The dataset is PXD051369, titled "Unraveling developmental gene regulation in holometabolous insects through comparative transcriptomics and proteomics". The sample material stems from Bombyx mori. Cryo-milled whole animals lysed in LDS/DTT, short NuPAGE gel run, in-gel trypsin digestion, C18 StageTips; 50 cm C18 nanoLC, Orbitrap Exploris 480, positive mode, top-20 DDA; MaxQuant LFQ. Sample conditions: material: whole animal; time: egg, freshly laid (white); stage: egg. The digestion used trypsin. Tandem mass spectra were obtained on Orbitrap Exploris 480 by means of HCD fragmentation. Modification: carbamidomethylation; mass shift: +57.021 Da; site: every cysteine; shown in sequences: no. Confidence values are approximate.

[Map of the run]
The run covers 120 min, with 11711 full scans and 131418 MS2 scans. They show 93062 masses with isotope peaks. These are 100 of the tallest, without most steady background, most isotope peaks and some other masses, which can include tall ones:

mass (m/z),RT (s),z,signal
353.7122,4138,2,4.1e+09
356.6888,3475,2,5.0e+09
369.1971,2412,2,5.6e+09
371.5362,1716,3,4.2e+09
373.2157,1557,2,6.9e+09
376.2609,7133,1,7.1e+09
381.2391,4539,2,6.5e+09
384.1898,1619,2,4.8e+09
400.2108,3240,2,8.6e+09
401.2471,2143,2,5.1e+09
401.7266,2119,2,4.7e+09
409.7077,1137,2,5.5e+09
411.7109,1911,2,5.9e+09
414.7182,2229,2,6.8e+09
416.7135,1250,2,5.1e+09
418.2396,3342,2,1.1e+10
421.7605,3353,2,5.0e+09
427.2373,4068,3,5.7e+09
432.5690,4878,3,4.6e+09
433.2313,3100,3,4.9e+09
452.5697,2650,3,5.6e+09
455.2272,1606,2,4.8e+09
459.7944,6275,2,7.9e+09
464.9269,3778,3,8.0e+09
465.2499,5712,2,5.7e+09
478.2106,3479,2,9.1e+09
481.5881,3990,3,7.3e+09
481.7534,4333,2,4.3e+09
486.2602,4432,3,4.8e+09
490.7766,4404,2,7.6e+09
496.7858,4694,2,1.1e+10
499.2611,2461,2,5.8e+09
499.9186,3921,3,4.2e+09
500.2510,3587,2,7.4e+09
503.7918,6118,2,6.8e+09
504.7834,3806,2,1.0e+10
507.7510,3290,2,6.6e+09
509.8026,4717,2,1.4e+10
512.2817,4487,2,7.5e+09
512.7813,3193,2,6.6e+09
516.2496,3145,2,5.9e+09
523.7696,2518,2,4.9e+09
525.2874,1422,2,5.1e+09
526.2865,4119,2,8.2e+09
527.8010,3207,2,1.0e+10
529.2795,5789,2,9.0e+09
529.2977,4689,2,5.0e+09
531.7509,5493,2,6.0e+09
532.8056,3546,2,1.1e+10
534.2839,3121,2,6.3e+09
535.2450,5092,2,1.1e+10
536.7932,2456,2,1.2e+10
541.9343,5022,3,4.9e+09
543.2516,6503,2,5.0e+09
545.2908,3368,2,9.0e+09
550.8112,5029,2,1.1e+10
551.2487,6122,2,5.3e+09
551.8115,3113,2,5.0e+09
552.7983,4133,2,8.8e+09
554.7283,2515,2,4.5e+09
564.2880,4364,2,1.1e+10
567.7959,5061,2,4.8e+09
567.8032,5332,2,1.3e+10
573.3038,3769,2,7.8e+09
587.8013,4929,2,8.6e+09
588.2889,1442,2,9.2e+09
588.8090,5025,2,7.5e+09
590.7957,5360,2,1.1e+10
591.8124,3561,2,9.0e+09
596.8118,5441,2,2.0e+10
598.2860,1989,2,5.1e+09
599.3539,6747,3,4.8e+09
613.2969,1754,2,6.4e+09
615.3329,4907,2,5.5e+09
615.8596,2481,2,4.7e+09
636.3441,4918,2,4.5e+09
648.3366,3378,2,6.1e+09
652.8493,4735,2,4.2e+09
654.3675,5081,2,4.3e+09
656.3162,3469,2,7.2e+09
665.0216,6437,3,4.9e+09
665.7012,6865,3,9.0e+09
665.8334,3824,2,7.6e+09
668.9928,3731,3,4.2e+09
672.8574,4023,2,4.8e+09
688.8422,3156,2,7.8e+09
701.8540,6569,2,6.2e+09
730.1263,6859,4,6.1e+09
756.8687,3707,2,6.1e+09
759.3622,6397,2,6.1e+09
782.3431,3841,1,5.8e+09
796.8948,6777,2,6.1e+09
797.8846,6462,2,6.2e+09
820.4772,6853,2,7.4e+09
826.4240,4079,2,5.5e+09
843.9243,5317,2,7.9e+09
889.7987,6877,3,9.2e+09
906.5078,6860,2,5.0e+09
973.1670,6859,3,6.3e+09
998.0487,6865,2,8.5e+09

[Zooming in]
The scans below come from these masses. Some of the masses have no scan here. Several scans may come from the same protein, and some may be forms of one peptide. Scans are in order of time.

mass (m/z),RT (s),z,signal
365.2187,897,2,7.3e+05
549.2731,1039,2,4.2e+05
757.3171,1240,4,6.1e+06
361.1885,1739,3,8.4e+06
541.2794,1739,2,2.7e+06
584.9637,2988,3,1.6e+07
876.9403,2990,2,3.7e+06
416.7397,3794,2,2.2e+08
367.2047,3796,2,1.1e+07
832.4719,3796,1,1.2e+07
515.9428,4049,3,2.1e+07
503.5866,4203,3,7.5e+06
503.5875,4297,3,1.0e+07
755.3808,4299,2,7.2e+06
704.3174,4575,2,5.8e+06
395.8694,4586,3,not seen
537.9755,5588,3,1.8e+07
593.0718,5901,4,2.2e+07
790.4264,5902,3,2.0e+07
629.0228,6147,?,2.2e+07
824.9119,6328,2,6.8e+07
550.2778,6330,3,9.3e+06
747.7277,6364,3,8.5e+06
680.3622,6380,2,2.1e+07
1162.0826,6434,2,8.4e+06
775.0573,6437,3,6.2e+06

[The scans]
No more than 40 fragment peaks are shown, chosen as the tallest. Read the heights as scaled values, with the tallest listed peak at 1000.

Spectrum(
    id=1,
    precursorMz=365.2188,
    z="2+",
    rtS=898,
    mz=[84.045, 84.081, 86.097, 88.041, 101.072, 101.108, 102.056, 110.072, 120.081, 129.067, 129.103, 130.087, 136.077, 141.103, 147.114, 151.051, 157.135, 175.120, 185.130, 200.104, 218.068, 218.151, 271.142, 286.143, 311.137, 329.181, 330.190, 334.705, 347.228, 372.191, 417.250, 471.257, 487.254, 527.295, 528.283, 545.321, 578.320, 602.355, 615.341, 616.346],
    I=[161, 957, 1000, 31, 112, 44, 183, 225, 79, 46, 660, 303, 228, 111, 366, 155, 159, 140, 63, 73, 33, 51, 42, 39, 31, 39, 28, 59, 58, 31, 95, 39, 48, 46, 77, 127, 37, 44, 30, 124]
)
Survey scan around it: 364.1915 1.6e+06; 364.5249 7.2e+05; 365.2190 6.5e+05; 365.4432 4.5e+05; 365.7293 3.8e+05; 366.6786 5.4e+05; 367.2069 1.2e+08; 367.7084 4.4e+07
What each peak is:
  86.097 immonium L/I
  84.081 immonium K-NH3
  129.103 y1-H2O
  147.114 y1
  130.087 y1-NH3
  84.045 immonium Q-NH3
  157.135 a2
  616.346 y6
  101.072 immonium Q
  417.250 y4
  528.283 y5-NH3
  185.130 b2
  218.151 y2
  101.108 immonium K
  271.142 internal AQA
  329.181 y3-NH3
Possible peptides:
1. LAQAQAK (strong)
From: Superoxide dismutase (Mn sod, Q65Y02)

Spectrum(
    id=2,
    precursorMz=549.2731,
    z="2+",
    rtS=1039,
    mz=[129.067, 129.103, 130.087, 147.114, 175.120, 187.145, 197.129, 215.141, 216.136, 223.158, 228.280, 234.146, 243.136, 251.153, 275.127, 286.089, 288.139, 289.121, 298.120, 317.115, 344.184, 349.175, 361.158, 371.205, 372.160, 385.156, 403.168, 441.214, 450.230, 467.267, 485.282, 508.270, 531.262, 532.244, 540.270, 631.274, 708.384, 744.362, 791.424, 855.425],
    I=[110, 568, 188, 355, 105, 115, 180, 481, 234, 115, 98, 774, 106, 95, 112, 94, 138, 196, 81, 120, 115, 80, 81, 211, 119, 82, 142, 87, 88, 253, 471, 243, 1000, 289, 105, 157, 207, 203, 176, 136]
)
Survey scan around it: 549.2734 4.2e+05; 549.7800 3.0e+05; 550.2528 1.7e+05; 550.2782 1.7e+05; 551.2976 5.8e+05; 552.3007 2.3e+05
What each peak is:
  234.146 y2
  129.103 y1-H2O
  215.141 a2
  147.114 y1
  508.270 y4
  216.136 y2-H2O
  371.205 y3
  708.384 y6
  130.087 y1-NH3
  791.424 y7-CH4SO
  855.425 y7
  372.160 b3-H2O
  243.136 b2
  540.270 p-H2O^2
Possible peptides:
1. EIM(ox)SLHHSK (strong)
From: Superoxide dismutase (Mn sod, Q65Y02)

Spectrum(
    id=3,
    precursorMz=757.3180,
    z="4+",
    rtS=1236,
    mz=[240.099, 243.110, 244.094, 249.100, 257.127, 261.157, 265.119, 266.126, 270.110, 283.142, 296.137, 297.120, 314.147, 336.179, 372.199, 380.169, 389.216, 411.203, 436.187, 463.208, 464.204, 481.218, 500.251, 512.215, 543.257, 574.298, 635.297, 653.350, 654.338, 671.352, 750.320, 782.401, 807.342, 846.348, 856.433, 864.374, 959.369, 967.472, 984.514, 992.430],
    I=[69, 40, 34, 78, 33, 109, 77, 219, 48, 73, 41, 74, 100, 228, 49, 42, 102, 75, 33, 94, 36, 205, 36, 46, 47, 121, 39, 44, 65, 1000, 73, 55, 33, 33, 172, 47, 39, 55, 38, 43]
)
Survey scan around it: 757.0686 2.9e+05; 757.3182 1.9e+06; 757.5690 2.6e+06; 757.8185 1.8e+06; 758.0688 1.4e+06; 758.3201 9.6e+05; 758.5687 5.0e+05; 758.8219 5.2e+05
What each peak is: -
Possible peptides: unknown

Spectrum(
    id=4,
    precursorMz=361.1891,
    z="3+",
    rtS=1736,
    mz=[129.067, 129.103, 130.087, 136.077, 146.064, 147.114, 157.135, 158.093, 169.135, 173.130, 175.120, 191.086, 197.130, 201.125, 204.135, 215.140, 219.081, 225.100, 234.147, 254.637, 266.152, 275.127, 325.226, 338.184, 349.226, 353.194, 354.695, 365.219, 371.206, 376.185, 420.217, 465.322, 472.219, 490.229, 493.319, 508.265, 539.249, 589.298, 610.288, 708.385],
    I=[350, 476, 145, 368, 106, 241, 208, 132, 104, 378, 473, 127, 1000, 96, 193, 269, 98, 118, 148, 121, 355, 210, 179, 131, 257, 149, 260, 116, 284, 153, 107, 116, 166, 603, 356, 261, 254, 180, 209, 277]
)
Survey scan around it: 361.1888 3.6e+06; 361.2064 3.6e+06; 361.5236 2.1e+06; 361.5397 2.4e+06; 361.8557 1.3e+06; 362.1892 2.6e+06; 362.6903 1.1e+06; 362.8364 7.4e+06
Relative to scan 2, the neutral mass is about 15.99 Da lighter. Recurring here: that scan's y1, y2, y3, y4 and y6.
What each peak is:
  129.103 y1-H2O
  371.206 y3
  708.385 y6
  215.140 a2
  508.265 y4
  354.695 y6^2
  147.114 y1
  353.194 y3-H2O
  234.147 y2
  130.087 y1-NH3
  338.184 internal SLH
  254.637 y4^2
  420.217 y7^2
Possible peptides:
1. EIMSLHHSK (very strong)
From: Superoxide dismutase (Mn sod, Q65Y02)
Probably co-isolated: KVPPAVEGER, charge 3, m/z 361.21; its peaks: y1 175.120, b3 325.226, y4 490.229, b5 493.319, y5 589.298

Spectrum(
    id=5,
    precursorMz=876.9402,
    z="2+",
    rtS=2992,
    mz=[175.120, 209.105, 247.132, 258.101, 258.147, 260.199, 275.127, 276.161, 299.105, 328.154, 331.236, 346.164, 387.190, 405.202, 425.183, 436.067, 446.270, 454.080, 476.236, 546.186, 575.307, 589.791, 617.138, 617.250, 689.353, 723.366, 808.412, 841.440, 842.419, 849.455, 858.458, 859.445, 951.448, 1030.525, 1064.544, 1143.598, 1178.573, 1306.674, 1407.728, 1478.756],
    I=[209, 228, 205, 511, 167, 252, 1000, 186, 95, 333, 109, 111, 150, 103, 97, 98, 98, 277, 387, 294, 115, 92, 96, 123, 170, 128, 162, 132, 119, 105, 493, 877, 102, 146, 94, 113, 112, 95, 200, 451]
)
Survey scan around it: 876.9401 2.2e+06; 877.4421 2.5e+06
What each peak is:
  275.127 b2
  1478.756 y13
  476.236 y4
  328.154 b3-H2O
  209.105 internal HA
  247.132 a2
  1407.728 y12
  276.161 y2
  689.353 y6
  258.147 y2-H2O
  808.412 y14^2
  387.190 y3-H2O
  1030.525 y9
  723.366 b6
  575.307 y5
  1143.598 y10
  1178.573 b10
  346.164 b3
  405.202 y3
  951.448 b8
  1306.674 y11
  1064.544 b9
  589.791 b10^2
Possible peptides:
1. HHATYINNLNVAEEK (very strong)
From: Superoxide dismutase (Mn sod, Q65Y02)

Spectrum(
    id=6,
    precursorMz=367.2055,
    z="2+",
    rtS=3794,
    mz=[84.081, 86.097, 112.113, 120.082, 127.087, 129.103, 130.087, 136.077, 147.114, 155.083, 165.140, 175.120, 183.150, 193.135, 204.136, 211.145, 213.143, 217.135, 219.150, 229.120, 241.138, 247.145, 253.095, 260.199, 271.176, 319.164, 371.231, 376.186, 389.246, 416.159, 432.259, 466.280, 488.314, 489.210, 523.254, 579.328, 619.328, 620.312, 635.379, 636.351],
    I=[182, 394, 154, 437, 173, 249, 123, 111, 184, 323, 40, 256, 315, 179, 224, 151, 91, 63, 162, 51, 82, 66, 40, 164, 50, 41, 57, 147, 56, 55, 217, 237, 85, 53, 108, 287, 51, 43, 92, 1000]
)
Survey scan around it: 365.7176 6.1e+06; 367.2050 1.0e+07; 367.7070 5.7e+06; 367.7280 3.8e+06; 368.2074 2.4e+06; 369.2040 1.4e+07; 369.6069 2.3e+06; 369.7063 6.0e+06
What each peak is:
  636.351 y6
  120.082 immonium F
  86.097 immonium L/I
  155.083 b2
  579.328 y5
  175.120 y1
  432.259 y4
  127.087 a2
  619.328 y6-NH3
  271.176 y2-NH3
Possible peptides:
1. PGFGSIR (strong)
From: Chorion early B (BmCho-113, A0A0K2S3Q5)

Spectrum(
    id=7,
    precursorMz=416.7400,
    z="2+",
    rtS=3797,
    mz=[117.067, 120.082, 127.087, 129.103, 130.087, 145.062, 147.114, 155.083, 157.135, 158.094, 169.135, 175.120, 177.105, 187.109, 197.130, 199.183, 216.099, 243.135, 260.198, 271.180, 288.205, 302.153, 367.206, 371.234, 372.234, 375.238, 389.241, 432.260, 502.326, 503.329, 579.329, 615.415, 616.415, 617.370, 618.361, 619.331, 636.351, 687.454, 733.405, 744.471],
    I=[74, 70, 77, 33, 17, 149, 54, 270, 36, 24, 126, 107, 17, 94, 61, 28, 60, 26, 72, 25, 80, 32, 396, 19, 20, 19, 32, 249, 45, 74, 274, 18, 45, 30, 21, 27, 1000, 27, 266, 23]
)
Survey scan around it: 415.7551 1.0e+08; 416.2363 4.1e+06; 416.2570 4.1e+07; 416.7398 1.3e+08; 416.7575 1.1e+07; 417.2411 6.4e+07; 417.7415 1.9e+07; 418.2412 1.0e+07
Relative to scan 6, this peptide measures about 99.07 Da heavier. The two peak together, so the shorter may have broken off the longer in the ion source. Recurring here: scan 6's y1, y4, y5 and y6.
What each peak is:
  636.351 y6
  367.206 y7^2
  579.329 y5
  155.083 internal PG
  733.405 y7
  432.260 y4
  169.135 a2
  175.120 y1
  288.205 y2
  127.087 internal PG-CO
  120.082 immonium F
  197.130 b2
  302.153 internal PGF
  271.180 y2-NH3
  158.094 y1-NH3
  375.238 y3
Possible peptides:
1. VPGFGSIR (very strong)
From: Chorion early B (BmCho-113, A0A0K2S3Q5)
Probably co-isolated: SGAIIELK, charge 2, m/z 415.76; its peaks: b2 145.062, y1 147.114, b3 216.099, y2 260.198, y3 389.241, y4 502.326, y5 615.415

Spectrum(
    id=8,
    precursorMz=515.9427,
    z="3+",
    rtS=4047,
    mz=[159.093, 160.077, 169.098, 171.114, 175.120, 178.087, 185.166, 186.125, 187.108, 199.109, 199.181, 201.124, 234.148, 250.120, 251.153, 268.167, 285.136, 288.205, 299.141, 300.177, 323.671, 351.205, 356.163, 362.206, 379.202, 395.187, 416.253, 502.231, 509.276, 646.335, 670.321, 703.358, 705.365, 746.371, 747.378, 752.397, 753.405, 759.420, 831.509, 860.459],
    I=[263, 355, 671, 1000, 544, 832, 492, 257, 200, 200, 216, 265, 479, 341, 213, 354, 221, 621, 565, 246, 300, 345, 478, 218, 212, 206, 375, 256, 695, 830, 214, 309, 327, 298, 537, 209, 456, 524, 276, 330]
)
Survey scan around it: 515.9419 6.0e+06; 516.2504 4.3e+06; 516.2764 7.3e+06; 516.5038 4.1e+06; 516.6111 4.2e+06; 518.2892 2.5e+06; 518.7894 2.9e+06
What each peak is: -
Possible peptides: not identified

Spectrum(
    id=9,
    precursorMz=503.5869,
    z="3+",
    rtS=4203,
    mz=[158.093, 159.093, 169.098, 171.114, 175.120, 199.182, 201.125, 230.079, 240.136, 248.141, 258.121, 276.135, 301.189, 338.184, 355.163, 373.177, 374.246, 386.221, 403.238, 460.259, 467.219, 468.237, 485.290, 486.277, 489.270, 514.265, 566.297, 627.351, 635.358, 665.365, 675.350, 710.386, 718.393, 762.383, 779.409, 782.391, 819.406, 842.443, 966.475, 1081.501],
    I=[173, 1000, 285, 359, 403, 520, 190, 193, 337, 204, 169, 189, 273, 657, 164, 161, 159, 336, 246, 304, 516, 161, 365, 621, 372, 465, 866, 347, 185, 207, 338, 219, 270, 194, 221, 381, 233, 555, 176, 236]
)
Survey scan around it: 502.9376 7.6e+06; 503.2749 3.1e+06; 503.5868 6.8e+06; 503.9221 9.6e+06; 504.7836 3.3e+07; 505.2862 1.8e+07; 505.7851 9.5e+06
What each peak is:
  159.093 immonium W
  489.270 y4
  171.114 b2
  675.350 y5
  1081.501 y9
  819.406 y7
  762.383 y6
  966.475 y8
  355.163 internal EKD-H2O
  373.177 internal EKD
  374.246 y3
Possible peptides:
1. AVEKDFGSWDNIK (weak)
2. AVEKDFGSWDNLK (weak)
The I/L forms fit the peaks equally well.
From: Superoxide dismutase (Mn sod, Q65Y02)
Probably co-isolated: LRDELTNVVEYR, charge 3, m/z 502.94; its peaks: y1 175.120, y2 338.184, b4 514.265, y4 566.297, b5 627.351, y5 665.365, y6 779.409, b7 842.443

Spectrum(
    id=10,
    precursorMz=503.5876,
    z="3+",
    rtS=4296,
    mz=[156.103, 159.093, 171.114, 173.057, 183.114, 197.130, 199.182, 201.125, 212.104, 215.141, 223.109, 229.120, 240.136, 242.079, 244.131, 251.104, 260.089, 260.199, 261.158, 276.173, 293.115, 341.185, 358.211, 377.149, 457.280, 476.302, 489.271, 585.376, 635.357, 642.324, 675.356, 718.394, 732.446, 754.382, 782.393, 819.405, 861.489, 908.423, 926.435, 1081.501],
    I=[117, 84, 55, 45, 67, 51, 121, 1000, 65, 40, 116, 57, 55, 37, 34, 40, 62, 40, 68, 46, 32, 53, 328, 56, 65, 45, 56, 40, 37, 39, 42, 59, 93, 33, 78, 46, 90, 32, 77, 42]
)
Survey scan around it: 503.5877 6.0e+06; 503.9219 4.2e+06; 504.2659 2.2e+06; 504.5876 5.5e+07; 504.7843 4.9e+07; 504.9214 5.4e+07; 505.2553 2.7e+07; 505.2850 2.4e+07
What each peak is:
  159.093 immonium W
  489.271 y4
  171.114 b2
  819.405 y7
  675.356 y5
  1081.501 y9
  260.199 y2
Possible peptides:
1. AVEKDFGSWDNIK (weak)
2. AVEKDFGSWDNLK (weak)
The I/L forms fit the peaks equally well.
From: Superoxide dismutase (Mn sod, Q65Y02)

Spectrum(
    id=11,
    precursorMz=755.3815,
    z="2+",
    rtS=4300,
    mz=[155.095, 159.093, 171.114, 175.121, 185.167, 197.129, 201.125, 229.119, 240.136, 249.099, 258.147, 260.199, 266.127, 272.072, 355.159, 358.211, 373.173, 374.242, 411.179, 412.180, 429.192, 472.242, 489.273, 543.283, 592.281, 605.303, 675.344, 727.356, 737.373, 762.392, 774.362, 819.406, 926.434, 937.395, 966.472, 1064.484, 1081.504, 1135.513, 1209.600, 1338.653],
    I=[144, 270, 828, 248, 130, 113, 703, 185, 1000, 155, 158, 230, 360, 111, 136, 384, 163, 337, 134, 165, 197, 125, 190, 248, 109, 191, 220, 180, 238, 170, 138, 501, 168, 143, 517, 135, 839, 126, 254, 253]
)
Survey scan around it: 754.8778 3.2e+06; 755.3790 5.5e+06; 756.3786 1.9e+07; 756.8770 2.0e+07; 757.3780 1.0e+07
What each peak is:
  240.136 internal EK-H2O
  1081.504 y9
  171.114 b2
  201.125 internal VE-CO
  966.472 y8
  819.406 y7
  374.242 y3
  159.093 immonium W
  1209.600 y10
  1338.653 y11
  543.283 b5
  260.199 y2
  675.344 y5
  605.303 y10^2
  489.273 y4
  229.119 internal VE
  762.392 y6
  373.173 internal EKD
  258.147 internal EK
  1064.484 y9-NH3
  1135.513 b10
  472.242 y4-NH3
Possible peptides:
1. AVEKDFGSWDNIK picked at isotope +1 (weak)
2. AVEKDFGSWDNLK picked at isotope +1 (weak)
The I/L forms fit the peaks equally well.
From: Superoxide dismutase (Mn sod, Q65Y02)

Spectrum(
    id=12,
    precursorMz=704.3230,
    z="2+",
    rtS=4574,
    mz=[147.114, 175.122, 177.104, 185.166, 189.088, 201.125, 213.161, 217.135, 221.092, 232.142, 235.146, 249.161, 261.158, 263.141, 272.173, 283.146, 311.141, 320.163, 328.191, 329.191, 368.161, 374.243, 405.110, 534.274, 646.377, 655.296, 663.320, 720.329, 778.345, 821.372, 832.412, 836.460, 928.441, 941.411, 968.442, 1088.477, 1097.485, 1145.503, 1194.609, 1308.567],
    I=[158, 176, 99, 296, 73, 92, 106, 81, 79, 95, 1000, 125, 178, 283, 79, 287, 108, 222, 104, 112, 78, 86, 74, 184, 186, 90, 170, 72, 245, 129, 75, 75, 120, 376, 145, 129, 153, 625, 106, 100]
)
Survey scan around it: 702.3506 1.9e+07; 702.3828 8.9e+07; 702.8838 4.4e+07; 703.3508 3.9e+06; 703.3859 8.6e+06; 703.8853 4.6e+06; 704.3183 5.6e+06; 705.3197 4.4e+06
What each peak is:
  235.146 a2
  1145.503 y9
  941.411 y7
  283.146 internal FY-CO
  263.141 b2
  778.345 y6
  320.163 b3
  534.274 y4
  261.158 y2
  663.320 y5
  147.114 y1
  1088.477 y8
  311.141 internal FY
  1308.567 y10
  374.243 y3
  221.092 internal YG
  368.161 internal YGF
  405.110 internal DEC
Possible peptides:
1. VYGFYDECLNK (very strong)
From: Serine/threonine-protein phosphatase (Q1HPV3)

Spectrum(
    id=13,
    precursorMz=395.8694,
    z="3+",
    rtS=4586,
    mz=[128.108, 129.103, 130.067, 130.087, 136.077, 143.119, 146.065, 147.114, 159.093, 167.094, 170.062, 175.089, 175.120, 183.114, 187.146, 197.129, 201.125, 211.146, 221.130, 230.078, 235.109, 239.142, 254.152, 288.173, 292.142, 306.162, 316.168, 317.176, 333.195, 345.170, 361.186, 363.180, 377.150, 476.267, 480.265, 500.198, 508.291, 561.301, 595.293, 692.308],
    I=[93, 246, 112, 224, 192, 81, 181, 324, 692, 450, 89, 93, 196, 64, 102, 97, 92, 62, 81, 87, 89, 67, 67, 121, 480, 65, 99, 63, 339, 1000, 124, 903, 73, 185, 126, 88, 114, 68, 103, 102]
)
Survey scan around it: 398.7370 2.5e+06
What each peak is: -
Possible peptides: no reliable match

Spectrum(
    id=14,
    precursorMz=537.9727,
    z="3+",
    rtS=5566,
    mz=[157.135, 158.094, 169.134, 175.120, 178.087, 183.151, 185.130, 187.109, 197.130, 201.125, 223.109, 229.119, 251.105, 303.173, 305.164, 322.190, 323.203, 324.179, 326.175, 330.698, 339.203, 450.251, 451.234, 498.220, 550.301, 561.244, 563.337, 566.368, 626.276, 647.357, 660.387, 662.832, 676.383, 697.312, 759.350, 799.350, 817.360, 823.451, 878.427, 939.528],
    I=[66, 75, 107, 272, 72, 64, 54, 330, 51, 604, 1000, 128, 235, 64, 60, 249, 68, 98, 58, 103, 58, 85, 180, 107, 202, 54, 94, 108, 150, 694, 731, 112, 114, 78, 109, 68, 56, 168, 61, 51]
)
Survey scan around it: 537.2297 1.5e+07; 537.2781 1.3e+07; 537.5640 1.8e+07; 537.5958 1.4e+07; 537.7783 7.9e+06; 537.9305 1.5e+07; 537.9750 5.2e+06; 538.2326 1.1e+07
What each peak is: -
Possible peptides: no reliable match

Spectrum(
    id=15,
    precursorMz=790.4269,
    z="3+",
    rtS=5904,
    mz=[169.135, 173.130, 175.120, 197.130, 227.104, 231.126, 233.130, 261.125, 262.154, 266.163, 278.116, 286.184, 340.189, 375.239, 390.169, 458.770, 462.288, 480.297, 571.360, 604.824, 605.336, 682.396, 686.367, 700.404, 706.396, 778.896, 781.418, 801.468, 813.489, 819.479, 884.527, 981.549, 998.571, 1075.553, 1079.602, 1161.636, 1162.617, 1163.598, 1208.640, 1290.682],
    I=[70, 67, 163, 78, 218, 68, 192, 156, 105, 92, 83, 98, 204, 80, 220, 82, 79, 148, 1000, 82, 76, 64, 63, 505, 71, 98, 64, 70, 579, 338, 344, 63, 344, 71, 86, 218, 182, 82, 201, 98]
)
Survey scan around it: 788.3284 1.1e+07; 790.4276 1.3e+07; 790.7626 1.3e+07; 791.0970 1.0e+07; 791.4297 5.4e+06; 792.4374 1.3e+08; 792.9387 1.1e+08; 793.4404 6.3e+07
What each peak is:
  571.360 y5
  813.489 y7
  700.404 y6
  998.571 y9
  884.527 y8
  819.479 b7
  390.169 internal PYE
  1161.636 y10
  227.104 internal PE
  340.189 internal LPE
  1208.640 b10
  233.130 internal PY-CO
  175.120 y1
  261.125 internal PY
  480.297 b4
  262.154 y2
  286.184 y5^2
  1290.682 y11
  778.896 b13^2
  266.163 b2
  1079.602 b9
  278.116 internal YN
  458.770 b8^2
  604.824 b10^2
  375.239 y3
  462.288 b4-H2O
  197.130 internal PV
  706.396 b6
  801.468 b7-H2O
  169.135 internal PV-CO
  682.396 y6-H2O
  981.549 y9-NH3
Possible peptides:
1. KHTLPELPYEYNALEPVISR (very strong)
From: Superoxide dismutase (Mn sod, Q65Y02)

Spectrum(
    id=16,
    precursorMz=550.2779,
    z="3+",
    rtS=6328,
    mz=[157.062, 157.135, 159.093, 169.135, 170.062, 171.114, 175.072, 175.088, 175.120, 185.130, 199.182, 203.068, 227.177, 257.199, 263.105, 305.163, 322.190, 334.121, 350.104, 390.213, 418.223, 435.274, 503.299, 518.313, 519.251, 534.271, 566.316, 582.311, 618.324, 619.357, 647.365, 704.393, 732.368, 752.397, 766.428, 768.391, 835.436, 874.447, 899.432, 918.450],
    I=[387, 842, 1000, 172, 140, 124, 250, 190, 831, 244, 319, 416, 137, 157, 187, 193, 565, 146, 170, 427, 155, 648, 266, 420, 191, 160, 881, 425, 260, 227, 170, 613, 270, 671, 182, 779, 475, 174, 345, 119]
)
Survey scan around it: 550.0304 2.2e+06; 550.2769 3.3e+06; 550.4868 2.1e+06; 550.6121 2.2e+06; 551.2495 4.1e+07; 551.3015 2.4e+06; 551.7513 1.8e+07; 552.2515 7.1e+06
What each peak is:
  159.093 immonium W
  157.135 a2
  175.120 y1
  390.213 y3
  732.368 y6
  503.299 y4
  618.324 y5
  185.130 b2
  918.450 y7
Possible peptides:
1. AIFDVANWNDISQR (very strong)
From: Superoxide dismutase (Mn sod, Q65Y02)
Probably co-isolated: SDM(ox)WMIFR, charge 2, m/z 551.25; its peaks: b2 203.068, y2 322.190, b3 350.104, y3 435.274, y4 566.316, y5 752.397, y6 899.432

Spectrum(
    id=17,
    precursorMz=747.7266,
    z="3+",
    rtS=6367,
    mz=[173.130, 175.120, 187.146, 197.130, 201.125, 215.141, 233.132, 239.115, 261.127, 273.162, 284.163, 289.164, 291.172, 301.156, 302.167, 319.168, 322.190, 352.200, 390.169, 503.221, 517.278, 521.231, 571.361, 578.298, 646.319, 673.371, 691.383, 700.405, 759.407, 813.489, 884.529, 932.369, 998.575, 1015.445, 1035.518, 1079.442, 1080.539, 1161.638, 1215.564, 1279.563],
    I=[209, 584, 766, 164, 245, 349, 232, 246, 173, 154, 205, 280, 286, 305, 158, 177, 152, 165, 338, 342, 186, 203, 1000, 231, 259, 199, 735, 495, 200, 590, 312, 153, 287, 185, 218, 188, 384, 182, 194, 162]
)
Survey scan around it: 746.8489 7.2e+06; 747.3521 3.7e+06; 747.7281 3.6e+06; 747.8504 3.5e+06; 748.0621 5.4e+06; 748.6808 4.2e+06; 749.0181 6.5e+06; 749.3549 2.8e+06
Relative to scan 15, the neutral mass is about 128.10 Da lighter. Recurring here: scan 15's y1, y5, y6, y7, y8, y9 and y10. Shifted by that mass: scan 15's b4 to 352.200 (b3 here), b6 to 578.298 (b5 here), b7 to 691.383 (b6 here), b10 to 1080.539 (b9 here).
What each peak is:
  571.361 y5
  187.146 internal TL-CO
  691.383 b6
  813.489 y7
  175.120 y1
  700.405 y6
  1080.539 b9
  215.141 internal TL
  390.169 internal PYE
  884.529 y8
  998.575 y9
  239.115 b2
  201.125 internal IS
  233.132 internal PY-CO
  578.298 b5
  173.130 internal IS-CO
  673.371 b6-H2O
  1161.638 y10
  261.127 internal PY
  352.200 b3
  197.130 internal PV
Possible peptides:
1. HTLPELPYEYNALEPVISR (very strong)
From: Superoxide dismutase (Mn sod, Q65Y02)

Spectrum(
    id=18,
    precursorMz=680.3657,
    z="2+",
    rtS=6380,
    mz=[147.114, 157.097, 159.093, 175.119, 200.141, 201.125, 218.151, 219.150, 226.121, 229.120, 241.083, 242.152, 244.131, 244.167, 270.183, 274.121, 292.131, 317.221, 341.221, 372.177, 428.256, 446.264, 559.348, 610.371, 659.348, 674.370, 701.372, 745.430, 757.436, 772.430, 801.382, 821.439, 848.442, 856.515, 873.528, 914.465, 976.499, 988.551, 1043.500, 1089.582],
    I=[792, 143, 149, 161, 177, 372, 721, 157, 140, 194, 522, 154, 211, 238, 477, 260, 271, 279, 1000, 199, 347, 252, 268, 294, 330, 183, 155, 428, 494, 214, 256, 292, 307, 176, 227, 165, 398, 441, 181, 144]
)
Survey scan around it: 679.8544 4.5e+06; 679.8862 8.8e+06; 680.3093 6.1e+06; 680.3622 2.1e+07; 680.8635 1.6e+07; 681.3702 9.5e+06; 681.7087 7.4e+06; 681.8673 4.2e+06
What each peak is:
  147.114 y1
  218.151 y2
  241.083 b2-H2O
  988.551 y8
  745.430 y6
  201.125 y2-NH3
  428.256 y4-H2O
  317.221 y3
  559.348 y5
  801.382 b6
  446.264 y4
  873.528 y7
  244.131 internal DK
  372.177 b3
  229.120 internal DI
  1043.500 b8
  200.141 y2-H2O
  914.465 b7
  159.093 immonium W
Possible peptides:
1. (ac)-TDIDKWIEVAK (very strong)
From: Serine/threonine-protein phosphatase (Q1HPV3)
Probably co-isolated: VGLIQFCISPPK, charge 2, m/z 679.89; its peaks: b2 157.097, y2 244.167, b3 270.183, y3 341.221, y6 701.372, y7 848.442, y8 976.499, y9 1089.582

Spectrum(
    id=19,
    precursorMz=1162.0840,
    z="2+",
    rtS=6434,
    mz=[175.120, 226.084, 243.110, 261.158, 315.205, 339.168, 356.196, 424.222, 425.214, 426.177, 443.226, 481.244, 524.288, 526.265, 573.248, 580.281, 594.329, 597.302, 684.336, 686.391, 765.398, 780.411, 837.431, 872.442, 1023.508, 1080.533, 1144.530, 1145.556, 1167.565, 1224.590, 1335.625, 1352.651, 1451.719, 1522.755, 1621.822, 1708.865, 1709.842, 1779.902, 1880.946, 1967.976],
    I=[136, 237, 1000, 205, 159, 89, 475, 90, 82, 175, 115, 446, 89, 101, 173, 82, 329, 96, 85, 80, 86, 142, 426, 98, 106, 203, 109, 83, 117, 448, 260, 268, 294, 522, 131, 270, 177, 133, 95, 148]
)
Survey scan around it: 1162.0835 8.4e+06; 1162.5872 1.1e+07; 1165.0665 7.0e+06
What each peak is:
  243.110 b2
  1522.755 y14
  356.196 b3
  1224.590 y11
  481.244 y4
  837.431 y7
  594.329 y5
  1451.719 y13
  1708.865 y16
  1352.651 y12
  1335.625 y12-NH3
  226.084 b2-NH3
  261.158 y2
  1080.533 y9
  1967.976 y19
  780.411 y6
  1779.902 y17
  1621.822 y15
  1167.565 y10
  443.226 b4
  1023.508 y8
  526.265 b5-H2O
  597.302 b6-H2O
  1880.946 y18
  424.222 y3
  339.168 b3-NH3
  684.336 b7-H2O
  425.214 b4-H2O
Possible peptides:
1. NQLSTASVAVQGSGWGWLGYNK (very strong)
From: Superoxide dismutase (Mn sod, Q65Y02)

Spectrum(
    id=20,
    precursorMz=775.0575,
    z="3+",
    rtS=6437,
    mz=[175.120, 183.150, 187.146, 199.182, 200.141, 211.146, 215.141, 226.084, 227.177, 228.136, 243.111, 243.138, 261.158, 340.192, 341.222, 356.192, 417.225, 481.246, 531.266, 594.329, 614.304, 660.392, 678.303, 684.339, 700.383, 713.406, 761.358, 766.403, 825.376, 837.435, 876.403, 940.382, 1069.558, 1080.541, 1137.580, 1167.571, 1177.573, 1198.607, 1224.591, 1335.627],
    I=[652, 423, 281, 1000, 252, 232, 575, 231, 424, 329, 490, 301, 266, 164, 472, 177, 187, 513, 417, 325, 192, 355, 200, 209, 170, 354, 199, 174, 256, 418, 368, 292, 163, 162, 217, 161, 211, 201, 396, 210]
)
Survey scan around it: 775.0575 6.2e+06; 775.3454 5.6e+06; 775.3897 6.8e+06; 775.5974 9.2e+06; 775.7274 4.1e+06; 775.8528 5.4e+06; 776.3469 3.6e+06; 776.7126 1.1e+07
The same neutral mass as scan 19, in a different charge state and at about the same time. Recurring here: scan 19's b3, y2, y4, y5, y7, y9, y10 and y11.
What each peak is:
  481.246 y4
  243.111 b2
  837.435 y7
  1224.591 y11
  594.329 y5
  261.158 y2
  226.084 b2-NH3
  1335.627 y12-NH3
  684.339 b7-H2O
  356.192 b3
  1080.541 y9
  1167.571 y10
Possible peptides:
1. NQLSTASVAVQGSGWGWLGYNK (strong)
From: Superoxide dismutase (Mn sod, Q65Y02)

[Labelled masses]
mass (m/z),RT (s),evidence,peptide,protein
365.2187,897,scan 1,LAQAQAK,Mn sod
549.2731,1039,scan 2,EIM(ox)SLHHSK,Mn sod
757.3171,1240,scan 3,unlabelled,-
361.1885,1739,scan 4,EIMSLHHSK,Mn sod
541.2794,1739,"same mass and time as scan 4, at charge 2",EIMSLHHSK,Mn sod
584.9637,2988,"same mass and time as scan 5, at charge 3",HHATYINNLNVAEEK,Mn sod
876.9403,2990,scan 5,HHATYINNLNVAEEK,Mn sod
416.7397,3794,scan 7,VPGFGSIR,BmCho-113
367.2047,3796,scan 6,PGFGSIR,BmCho-113
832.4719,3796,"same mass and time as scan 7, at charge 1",VPGFGSIR,BmCho-113
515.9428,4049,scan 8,unlabelled,-
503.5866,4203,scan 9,AVEKDFGSWDNIK (I or L uncertain),Mn sod
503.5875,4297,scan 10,AVEKDFGSWDNIK (I or L uncertain),Mn sod
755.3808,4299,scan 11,AVEKDFGSWDNIK picked at isotope +1 (I or L uncertain),Mn sod
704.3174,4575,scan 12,VYGFYDECLNK,Serine/threonine-protein phosphatase (Q1HPV3)
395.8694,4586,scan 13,unlabelled,-
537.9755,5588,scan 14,unlabelled,-
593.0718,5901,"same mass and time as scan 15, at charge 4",KHTLPELPYEYNALEPVISR,Mn sod
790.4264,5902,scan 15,KHTLPELPYEYNALEPVISR,Mn sod
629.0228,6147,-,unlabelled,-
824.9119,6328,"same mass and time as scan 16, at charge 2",AIFDVANWNDISQR,Mn sod
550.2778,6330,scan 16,AIFDVANWNDISQR,Mn sod
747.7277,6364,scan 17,HTLPELPYEYNALEPVISR,Mn sod
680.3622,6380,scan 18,(ac)-TDIDKWIEVAK,Serine/threonine-protein phosphatase (Q1HPV3)
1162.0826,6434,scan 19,NQLSTASVAVQGSGWGWLGYNK,Mn sod
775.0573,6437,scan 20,NQLSTASVAVQGSGWGWLGYNK,Mn sod

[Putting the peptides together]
- Scans 1, 2, 4, 5, 9, 10, 11, 15, 16, 17, 19 and 20: 8 peptides of Superoxide dismutase (Mn sod, Q65Y02). These scans cover residues 20-70, 114-148 and 197-210 of its 216 residues.
- Scans 6 and 7: 2 peptides of Chorion early B (BmCho-113, A0A0K2S3Q5). These scans cover residues 25-32 of its 177 residues.
- Scans 12 and 18: 2 peptides of Serine/threonine-protein phosphatase (Q1HPV3). These scans cover residues 2-12 and 120-130 of its 303 residues.